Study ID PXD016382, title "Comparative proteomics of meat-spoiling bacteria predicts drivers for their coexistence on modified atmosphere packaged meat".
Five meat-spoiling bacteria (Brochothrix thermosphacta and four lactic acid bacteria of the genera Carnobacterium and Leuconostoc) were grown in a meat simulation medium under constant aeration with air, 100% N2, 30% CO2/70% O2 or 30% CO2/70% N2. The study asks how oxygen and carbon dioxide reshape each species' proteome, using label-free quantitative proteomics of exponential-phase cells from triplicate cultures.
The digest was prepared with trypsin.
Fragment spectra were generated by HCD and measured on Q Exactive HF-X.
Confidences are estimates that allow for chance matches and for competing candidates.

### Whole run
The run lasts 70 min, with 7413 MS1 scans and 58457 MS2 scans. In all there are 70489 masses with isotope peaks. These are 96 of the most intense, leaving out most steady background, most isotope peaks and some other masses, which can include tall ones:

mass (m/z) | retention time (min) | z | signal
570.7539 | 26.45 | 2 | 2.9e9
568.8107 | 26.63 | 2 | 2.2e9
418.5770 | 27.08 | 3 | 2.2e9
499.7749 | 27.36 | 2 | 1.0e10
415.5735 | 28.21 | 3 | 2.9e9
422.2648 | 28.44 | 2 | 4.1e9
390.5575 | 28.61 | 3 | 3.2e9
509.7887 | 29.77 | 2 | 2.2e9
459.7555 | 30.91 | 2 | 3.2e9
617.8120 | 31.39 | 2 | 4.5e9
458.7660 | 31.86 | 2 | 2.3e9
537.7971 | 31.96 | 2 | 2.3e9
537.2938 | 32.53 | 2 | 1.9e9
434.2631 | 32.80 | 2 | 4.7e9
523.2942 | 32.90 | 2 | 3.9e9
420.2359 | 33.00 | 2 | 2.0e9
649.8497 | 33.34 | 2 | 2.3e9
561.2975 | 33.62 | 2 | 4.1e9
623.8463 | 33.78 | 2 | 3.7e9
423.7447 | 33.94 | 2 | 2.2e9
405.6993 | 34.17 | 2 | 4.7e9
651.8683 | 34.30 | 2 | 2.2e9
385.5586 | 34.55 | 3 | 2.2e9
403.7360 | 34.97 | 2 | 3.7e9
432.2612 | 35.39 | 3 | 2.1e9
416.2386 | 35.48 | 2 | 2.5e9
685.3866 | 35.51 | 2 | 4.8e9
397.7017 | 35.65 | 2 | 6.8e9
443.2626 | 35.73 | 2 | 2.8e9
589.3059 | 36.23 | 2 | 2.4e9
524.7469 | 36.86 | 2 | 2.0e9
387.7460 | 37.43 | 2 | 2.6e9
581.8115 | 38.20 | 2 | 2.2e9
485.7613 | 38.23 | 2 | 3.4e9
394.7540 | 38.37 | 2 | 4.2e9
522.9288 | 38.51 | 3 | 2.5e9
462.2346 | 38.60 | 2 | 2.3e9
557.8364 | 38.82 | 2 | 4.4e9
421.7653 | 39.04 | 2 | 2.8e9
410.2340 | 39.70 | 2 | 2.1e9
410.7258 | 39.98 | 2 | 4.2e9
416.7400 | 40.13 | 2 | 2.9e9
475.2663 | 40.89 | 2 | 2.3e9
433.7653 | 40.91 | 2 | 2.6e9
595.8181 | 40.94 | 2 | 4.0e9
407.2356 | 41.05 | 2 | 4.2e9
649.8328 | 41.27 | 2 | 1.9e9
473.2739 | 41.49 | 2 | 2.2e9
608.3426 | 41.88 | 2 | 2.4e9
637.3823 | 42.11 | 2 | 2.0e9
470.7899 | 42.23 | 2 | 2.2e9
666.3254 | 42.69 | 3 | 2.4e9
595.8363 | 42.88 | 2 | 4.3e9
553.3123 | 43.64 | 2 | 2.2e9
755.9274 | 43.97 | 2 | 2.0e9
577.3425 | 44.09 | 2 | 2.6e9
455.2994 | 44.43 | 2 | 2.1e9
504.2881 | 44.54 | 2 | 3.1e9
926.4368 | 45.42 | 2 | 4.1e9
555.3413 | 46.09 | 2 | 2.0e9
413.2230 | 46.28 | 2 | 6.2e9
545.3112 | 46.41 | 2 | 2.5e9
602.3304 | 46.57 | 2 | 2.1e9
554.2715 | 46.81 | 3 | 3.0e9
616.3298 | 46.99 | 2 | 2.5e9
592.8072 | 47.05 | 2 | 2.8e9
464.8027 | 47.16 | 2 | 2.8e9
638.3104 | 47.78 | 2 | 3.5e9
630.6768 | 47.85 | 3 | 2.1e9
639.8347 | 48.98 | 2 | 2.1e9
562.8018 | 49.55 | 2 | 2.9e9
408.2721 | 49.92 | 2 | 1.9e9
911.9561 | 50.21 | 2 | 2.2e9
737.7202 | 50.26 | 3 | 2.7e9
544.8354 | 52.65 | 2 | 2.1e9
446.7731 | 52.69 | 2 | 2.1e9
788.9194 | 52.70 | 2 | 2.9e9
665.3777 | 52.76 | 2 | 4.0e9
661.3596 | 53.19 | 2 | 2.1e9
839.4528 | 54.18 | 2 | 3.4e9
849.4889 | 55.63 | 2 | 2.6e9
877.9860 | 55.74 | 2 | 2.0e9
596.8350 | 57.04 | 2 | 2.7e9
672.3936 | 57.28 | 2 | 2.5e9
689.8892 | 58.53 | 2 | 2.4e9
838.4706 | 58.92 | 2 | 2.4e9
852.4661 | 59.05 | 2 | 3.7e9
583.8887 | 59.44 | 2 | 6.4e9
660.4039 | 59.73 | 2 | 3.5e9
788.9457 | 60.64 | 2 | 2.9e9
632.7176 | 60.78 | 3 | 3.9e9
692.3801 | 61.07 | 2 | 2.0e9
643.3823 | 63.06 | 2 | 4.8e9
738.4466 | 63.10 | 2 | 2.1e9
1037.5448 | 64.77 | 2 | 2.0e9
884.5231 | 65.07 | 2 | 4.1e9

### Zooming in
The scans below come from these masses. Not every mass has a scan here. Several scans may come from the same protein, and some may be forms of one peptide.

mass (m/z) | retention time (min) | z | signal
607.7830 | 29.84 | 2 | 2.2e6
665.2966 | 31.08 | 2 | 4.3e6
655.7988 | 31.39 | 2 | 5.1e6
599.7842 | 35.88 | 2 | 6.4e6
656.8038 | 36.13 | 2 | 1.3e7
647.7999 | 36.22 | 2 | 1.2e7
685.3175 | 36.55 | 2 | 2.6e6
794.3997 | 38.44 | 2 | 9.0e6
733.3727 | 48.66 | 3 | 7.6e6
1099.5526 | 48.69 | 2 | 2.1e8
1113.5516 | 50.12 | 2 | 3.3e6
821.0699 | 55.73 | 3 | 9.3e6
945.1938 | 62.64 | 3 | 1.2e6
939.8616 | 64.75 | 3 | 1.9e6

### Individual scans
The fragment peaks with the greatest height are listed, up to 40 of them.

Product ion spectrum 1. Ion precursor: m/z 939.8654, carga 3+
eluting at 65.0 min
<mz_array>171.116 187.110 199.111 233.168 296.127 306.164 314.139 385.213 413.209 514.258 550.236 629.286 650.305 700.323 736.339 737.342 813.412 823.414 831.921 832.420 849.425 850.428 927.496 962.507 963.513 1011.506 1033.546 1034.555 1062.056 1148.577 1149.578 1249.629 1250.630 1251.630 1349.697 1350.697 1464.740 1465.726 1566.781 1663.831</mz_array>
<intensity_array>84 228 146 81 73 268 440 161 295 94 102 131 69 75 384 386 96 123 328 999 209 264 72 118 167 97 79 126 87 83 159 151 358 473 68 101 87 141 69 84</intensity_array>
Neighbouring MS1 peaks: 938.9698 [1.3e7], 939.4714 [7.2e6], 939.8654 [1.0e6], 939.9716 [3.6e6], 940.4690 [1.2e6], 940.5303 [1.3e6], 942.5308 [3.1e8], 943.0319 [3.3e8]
What it could be:
1. VSDVKPGQWLAIYGVGGLGNLALQYAK	45%
Ion assignments: 187.110 = b2 +VS

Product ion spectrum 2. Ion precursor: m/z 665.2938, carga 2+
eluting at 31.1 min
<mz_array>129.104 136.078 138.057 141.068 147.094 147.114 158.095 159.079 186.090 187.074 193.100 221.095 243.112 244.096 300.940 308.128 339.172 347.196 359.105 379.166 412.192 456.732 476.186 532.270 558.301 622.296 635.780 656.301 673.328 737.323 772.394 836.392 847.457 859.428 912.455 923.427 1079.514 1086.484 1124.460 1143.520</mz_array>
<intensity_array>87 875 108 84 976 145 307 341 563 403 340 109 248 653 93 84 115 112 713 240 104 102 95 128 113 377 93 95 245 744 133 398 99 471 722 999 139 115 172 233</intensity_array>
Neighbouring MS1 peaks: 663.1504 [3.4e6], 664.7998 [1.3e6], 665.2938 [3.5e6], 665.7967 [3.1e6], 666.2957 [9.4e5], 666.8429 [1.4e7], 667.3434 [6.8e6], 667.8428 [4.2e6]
What it could be:
1. N(deam)AGYSVDGAM(ox)AEK	95%
Ion assignments: 147.114 = y1 +K, 347.196 = y3 +AE, 622.296 = y6 +GAM(ox), 737.323 = y7 +D, 836.392 = y8 +V, 923.427 = y9 +S, 1086.484 = y10 +Y, 1143.520 = y11 +G, 187.074 = b2 +N(deam)A, 244.096 = b3 +G, 129.104 = y1-H2O, 673.328 = y7-CH4SO, 772.394 = y8-CH4SO, 859.428 = y9-CH4SO, 1079.514 = y11-CH4SO, 476.186 = b5-H2O, 159.079 = a2, 193.100 = int(GY-CO), 221.095 = int(GY), 308.128 = int(GYS), 379.166 = int(AGYS), 136.078 = imm. Y

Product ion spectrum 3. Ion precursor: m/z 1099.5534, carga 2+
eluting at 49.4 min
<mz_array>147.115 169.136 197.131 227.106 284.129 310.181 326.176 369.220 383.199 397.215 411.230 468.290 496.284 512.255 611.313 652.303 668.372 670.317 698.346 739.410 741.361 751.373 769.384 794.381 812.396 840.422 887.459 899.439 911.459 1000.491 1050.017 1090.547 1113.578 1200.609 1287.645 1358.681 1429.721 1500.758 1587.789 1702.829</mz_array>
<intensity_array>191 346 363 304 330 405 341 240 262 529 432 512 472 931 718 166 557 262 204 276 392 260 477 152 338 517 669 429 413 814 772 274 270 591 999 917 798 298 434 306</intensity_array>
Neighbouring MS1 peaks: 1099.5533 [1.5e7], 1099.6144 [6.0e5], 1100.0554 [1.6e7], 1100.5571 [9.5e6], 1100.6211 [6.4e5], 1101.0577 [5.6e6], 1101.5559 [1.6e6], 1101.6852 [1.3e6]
What it could be:
1. VPEGLDSAAASSITC(cam)AGVTTYK	99%
Ion assignments: 147.115 = y1 +K, 310.181 = y2 +Y, 411.230 = y3 +T, 668.372 = y6 +GVT, 739.410 = y7 +A, 899.439 = y8 +C(cam), 1000.491 = y9 +T, 1113.578 = y10 +I, 1200.609 = y11 +S, 1287.645 = y12 +S, 1358.681 = y13 +A, 1429.721 = y14 +A, 1500.758 = y15 +A, 1587.789 = y16 +S, 1702.829 = y17 +D, 1050.017 = y21^2, 197.131 = b2 +VP, 326.176 = b3 +E, 383.199 = b4 +G, 496.284 = b5 +L, 611.313 = b6 +D, 698.346 = b7 +S, 769.384 = b8 +A, 840.422 = b9 +A, 911.459 = b10 +A, 751.373 = b8-H2O, 169.136 = a2, 468.290 = a5, 1090.547 = prec-H2O^2, 227.106 = int(PE), 284.129 = int(PEG), 397.215 = int(PEGL)

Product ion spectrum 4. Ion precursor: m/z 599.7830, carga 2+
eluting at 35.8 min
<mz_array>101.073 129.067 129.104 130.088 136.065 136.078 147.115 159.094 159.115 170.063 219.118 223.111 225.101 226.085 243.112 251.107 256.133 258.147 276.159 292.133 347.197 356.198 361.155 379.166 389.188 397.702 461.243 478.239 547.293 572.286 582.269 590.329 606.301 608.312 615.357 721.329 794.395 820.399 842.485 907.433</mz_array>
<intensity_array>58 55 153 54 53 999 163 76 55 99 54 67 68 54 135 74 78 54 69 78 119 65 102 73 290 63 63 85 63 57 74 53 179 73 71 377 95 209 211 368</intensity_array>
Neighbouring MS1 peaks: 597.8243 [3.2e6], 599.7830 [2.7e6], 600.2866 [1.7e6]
Against scan 2, the neutral mass is about 131.02 Da lighter. Recurring here: scan 2's y1 and y3. Shifted by that mass: that scan's y7 to 606.301 (y6 here).
What it could be:
1. AGYSVDGAMAEK	99%
Ion assignments: 147.115 = y1 +K, 276.159 = y2 +E, 347.197 = y3 +A, 606.301 = y6 +GAM, 820.399 = y8 +VD, 907.433 = y9 +S, 129.067 = b2 +AG, 292.133 = b3 +Y, 379.166 = b4 +S, 478.239 = b5 +V, 721.329 = b8 +DGA, 129.104 = y1-H2O, 130.088 = y1-NH3, 258.147 = y2-H2O, 361.155 = b4-H2O, 101.073 = a2, 223.111 = int(YS-CO), 251.107 = int(YS), 136.078 = imm. Y

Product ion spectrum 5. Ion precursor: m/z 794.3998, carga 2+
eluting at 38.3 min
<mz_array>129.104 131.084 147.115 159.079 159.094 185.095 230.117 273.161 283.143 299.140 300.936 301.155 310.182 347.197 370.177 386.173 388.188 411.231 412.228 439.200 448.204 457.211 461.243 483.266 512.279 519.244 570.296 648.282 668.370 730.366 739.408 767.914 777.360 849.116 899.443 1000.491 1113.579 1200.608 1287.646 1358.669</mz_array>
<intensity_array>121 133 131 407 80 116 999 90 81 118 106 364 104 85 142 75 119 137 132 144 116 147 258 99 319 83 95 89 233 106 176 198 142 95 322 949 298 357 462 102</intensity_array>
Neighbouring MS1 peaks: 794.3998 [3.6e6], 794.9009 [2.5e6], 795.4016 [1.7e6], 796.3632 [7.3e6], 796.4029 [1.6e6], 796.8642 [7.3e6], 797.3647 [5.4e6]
Relative to scan 3, this peptide measures about 610.31 Da lighter. Shared peaks include scan 3's y3, y6, y7, y8, y9, y10, y11 and y12. Shifted by that mass: scan 3's b8 to 159.079 (b2 here), b9 to 230.117 (b3 here), b10 to 301.155 (b4 here).
What it could be:
1. SAAASSITC(cam)AGVTTYK	99%
Ion assignments: 147.115 = y1 +K, 310.182 = y2 +Y, 411.231 = y3 +T, 512.279 = y4 +T, 668.370 = y6 +GV, 739.408 = y7 +A, 899.443 = y8 +C(cam), 1000.491 = y9 +T, 1113.579 = y10 +I, 1200.608 = y11 +S, 1287.646 = y12 +S, 159.079 = b2 +SA, 230.117 = b3 +A, 301.155 = b4 +A, 388.188 = b5 +S, 129.104 = y1-H2O, 283.143 = b4-H2O, 370.177 = b5-H2O, 457.211 = b6-H2O, 570.296 = b7-H2O, 131.084 = a2, 273.161 = a4

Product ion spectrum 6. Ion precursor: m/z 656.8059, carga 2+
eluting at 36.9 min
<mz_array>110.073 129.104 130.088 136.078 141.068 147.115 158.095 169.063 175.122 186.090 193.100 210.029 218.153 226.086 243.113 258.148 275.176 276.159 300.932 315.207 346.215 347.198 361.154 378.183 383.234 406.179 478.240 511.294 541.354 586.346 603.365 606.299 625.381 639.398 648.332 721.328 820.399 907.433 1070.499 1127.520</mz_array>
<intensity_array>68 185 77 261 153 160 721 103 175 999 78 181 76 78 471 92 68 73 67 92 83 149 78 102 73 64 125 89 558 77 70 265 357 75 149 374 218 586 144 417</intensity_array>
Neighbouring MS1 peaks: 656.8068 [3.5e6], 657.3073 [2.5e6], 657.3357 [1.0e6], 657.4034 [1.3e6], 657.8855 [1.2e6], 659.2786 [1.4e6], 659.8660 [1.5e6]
Against scan 4, this peptide measures about 114.05 Da heavier. Shared peaks include scan 4's y1, y2, y3, y6, y8 and y9. Shifted by that mass: that scan's b2 to 243.113 (b3 here), b3 to 406.179 (b4 here).
What it could be:
1. NAGYSVDGAMAEK	99%
Ion assignments: 147.115 = y1 +K, 276.159 = y2 +E, 347.198 = y3 +A, 478.240 = y4 +M, 606.299 = y6 +GA, 721.328 = y7 +D, 820.399 = y8 +V, 907.433 = y9 +S, 1070.499 = y10 +Y, 1127.520 = y11 +G, 186.090 = b2 +NA, 243.113 = b3 +G, 406.179 = b4 +Y, 129.104 = y1-H2O, 130.088 = y1-NH3, 258.148 = y2-H2O, 169.063 = b2-NH3, 226.086 = b3-NH3, 158.095 = a2, 378.183 = a4, 136.078 = imm. Y

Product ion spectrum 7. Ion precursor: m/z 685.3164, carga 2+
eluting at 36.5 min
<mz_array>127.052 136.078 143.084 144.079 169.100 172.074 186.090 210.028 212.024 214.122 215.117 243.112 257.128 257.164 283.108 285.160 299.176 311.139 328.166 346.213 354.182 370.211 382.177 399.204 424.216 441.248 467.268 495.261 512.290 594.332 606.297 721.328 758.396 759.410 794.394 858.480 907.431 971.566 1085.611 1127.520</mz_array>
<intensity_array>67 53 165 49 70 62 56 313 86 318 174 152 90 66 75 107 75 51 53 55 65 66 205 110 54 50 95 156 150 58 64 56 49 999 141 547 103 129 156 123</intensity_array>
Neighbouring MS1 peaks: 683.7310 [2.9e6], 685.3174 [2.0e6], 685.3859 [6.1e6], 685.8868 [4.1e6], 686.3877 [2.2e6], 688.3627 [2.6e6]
What it could be:
1. (cam)-NAGYSVDGAMAEK	35%
Ion assignments: 606.297 = y6, 721.328 = y7 +D, 907.431 = y9 +SV, 1127.520 = y11 +GY, 172.074 = b1 +(cam)-N, 243.112 = b2 +A, 283.108 = b3-NH3, 144.079 = a1, 215.117 = a2, 136.078 = imm. Y

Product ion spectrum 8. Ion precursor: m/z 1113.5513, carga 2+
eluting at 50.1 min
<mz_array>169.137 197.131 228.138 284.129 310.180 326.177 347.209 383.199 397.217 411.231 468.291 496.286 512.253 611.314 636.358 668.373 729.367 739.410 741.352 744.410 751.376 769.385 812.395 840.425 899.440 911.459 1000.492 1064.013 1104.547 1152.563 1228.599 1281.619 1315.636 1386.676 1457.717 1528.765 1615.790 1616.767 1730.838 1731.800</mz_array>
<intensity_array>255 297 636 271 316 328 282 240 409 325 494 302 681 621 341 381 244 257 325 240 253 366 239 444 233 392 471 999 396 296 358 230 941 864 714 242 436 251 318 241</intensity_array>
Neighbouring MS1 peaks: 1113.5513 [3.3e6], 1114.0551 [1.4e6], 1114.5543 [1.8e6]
Against scan 3, this peptide measures about 28.00 Da heavier. Shared peaks include that scan's b9, b10, y2, y3, y6, y7, y8 and y9. Shifted by that mass: that scan's y11 to 1228.599, y12 to 1315.636, y13 to 1386.676, y14 to 1457.717, y15 to 1528.765.
What it could be:
1. VPEGLDSAAASS(fo)ITC(cam)AGVTTYK	80%
2. VPEGLDSAAAS(fo)SITC(cam)AGVTTYK	5%
Ion assignments (first sequence): 310.180 = y2 +YK, 411.231 = y3 +T, 668.373 = y6 +GVT, 739.410 = y7 +A, 899.440 = y8 +C(cam), 1000.492 = y9 +T, 1228.599 = y11 +S(fo)I, 1315.636 = y12 +S, 1386.676 = y13 +A, 1457.717 = y14 +A, 729.367 = y14^2, 1528.765 = y15 +A, 1615.790 = y16 +S, 1064.013 = y21^2, 197.131 = b2 +VP, 326.177 = b3 +E, 383.199 = b4 +G, 496.286 = b5 +L, 611.314 = b6 +D, 769.385 = b8 +SA, 840.425 = b9 +A, 911.459 = b10 +A, 751.376 = b8-H2O, 169.137 = a2, 468.291 = a5, 1104.547 = prec-H2O^2, 228.138 = int(AGV), 284.129 = int(PEG), 397.217 = int(PEGL)

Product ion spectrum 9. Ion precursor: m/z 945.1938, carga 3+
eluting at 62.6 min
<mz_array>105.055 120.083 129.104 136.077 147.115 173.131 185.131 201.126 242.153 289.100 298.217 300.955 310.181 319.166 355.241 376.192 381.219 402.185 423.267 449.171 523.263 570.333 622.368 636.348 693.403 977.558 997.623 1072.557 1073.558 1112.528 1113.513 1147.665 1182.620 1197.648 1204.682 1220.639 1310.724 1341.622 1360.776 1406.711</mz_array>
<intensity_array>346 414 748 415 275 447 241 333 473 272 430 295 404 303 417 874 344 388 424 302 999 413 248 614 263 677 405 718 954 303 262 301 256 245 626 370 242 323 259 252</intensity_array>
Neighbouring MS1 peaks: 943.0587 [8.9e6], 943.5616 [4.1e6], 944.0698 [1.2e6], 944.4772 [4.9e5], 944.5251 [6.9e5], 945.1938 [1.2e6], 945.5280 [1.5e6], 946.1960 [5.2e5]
What it could be:
1. VSDVKPGQW(ox)LAIYGVGGLGNLALQYAK	20%
2. VSDVKP(ox)GQWLAIYGVGGLGNLALQYAK	15%
Ion assignments (first sequence): 147.115 = y1 +K, 381.219 = y3 +YA, 622.368 = y5 +LQ, 693.403 = y6 +A, 977.558 = y9 +GNL, 1147.665 = y11 +GL, 1204.682 = y12 +G, 1360.776 = y14 +GV, 1197.648 = b11, 1310.724 = b12 +I, 129.104 = y1-H2O, 201.126 = y2-NH3, 298.217 = int(LAI), 136.077 = imm. Y

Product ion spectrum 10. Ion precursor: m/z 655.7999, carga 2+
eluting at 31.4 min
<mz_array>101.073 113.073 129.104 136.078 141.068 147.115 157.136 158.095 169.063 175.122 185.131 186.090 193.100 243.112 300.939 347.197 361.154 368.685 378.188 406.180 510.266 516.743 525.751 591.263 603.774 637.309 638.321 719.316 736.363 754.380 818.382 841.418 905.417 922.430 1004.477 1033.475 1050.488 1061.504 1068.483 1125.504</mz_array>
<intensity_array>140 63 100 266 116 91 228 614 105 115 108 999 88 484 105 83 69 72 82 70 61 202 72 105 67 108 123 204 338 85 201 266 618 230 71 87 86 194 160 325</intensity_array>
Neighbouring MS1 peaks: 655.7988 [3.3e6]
Compared with scan 6, the neutral mass is about 2.01 Da lighter. The peaks in common include that scan's b2, b3, b4, y1 and y3. Shifted by that mass: that scan's y7 to 719.316, y8 to 818.382, y9 to 905.417, y10 to 1068.483, y11 to 1125.504.
What it could be:
1. NAGYSVD(-h2o)GAM(ox)AEK	85%
Ion assignments: 147.115 = y1 +K, 347.197 = y3 +AE, 719.316 = y7, 818.382 = y8 +V, 905.417 = y9 +S, 1068.483 = y10 +Y, 1125.504 = y11 +G, 186.090 = b2 +NA, 243.112 = b3 +G, 406.180 = b4 +Y, 129.104 = y1-H2O, 754.380 = y8-CH4SO, 841.418 = y9-CH4SO, 1004.477 = y10-CH4SO, 1061.504 = y11-CH4SO, 169.063 = b2-NH3, 158.095 = a2, 136.078 = imm. Y

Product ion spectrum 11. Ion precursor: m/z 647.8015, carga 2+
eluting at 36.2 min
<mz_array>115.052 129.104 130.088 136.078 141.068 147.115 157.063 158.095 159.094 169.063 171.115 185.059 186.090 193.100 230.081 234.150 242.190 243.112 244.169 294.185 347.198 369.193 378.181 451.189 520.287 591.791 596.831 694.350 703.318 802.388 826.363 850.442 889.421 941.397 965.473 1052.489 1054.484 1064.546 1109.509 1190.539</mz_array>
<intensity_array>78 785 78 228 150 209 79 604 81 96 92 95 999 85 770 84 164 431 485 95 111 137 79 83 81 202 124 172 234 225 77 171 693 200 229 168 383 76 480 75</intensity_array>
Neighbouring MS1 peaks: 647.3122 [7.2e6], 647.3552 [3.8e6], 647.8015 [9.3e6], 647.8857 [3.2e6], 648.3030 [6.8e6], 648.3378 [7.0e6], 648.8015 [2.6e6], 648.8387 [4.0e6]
Compared with scan 10, this peptide measures about 16.00 Da lighter. The peaks in common include scan 10's b2, b3, y1 and y3. Moved by the same mass: that scan's y7 to 703.318, y8 to 802.388, y9 to 889.421, y10 to 1052.489, y11 to 1109.509.
What it could be:
1. NAGYSVD(-h2o)GAMAEK	80%
Ion assignments: 147.115 = y1 +K, 347.198 = y3 +AE, 703.318 = y7, 802.388 = y8 +V, 889.421 = y9 +S, 1052.489 = y10 +Y, 1109.509 = y11 +G, 186.090 = b2 +NA, 243.112 = b3 +G, 129.104 = y1-H2O, 130.088 = y1-NH3, 169.063 = b2-NH3, 158.095 = a2, 136.078 = imm. Y

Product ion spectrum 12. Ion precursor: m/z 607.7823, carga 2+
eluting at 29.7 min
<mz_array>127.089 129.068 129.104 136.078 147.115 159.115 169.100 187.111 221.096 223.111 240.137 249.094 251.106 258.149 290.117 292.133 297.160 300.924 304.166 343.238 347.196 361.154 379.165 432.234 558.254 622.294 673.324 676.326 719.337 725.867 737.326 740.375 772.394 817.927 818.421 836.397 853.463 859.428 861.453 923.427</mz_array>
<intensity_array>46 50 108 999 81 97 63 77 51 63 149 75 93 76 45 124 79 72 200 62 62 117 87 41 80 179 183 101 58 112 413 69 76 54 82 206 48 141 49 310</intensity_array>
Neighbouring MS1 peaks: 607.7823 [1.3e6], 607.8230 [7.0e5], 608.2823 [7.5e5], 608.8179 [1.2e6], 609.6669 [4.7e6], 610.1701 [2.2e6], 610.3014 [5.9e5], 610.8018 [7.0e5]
Relative to scan 4, the neutral mass is about 16.00 Da heavier. The peaks in common include that scan's b2, b3, b4, y1 and y3. Shifted by that mass: scan 4's y6 to 622.294, y8 to 836.397, y9 to 923.427.
What it could be:
1. AGYSVDGAM(ox)AEK	99%
Ion assignments: 147.115 = y1 +K, 347.196 = y3 +AE, 622.294 = y6 +GAM(ox), 737.326 = y7 +D, 836.397 = y8 +V, 923.427 = y9 +S, 129.068 = b2 +AG, 292.133 = b3 +Y, 379.165 = b4 +S, 129.104 = y1-H2O, 258.149 = y2-H2O, 673.324 = y7-CH4SO, 772.394 = y8-CH4SO, 859.428 = y9-CH4SO, 361.154 = b4-H2O, 159.115 = int(SV-CO), 169.100 = int(SV-H2O), 187.111 = int(SV), 221.096 = int(GY), 223.111 = int(YS-CO), 251.106 = int(YS), 136.078 = imm. Y

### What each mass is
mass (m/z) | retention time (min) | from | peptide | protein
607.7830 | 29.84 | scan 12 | AGYSVDGAM(ox)AEK | adhP
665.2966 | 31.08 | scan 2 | N(deam)AGYSVDGAM(ox)AEK | adhP
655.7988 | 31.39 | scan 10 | NAGYSVD(-h2o)GAM(ox)AEK | adhP
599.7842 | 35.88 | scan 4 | AGYSVDGAMAEK | adhP
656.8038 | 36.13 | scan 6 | NAGYSVDGAMAEK | adhP
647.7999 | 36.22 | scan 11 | NAGYSVD(-h2o)GAMAEK (uncertain) | adhP, if the peptide is right
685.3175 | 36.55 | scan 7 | (cam)-NAGYSVDGAMAEK (only a guess) | adhP, if the peptide is right
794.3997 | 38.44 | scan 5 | SAAASSITC(cam)AGVTTYK | adhP
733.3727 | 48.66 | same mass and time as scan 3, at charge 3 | VPEGLDSAAASSITC(cam)AGVTTYK | adhP
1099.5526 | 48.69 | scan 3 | VPEGLDSAAASSITC(cam)AGVTTYK | adhP
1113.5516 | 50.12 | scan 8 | VPEGLDSAAASS(fo)ITC(cam)AGVTTYK (site uncertain) | adhP
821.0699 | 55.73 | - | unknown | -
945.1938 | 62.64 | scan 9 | VSDVKPGQW(ox)LAIYGVGGLGNLALQYAK (only a guess) | adhP, if the peptide is right
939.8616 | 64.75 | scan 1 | VSDVKPGQWLAIYGVGGLGNLALQYAK (only a guess) | adhP, if the peptide is right

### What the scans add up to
- Scans 2, 3, 4, 5, 6, 8, 10 and 12: 4 peptides of Alcohol dehydrogenase (adhP, A0A2X0PXZ1). These scans cover residues 110-122 and 133-154 of its 338 residues. Scans 1, 7, 9 and 11 may belong here too.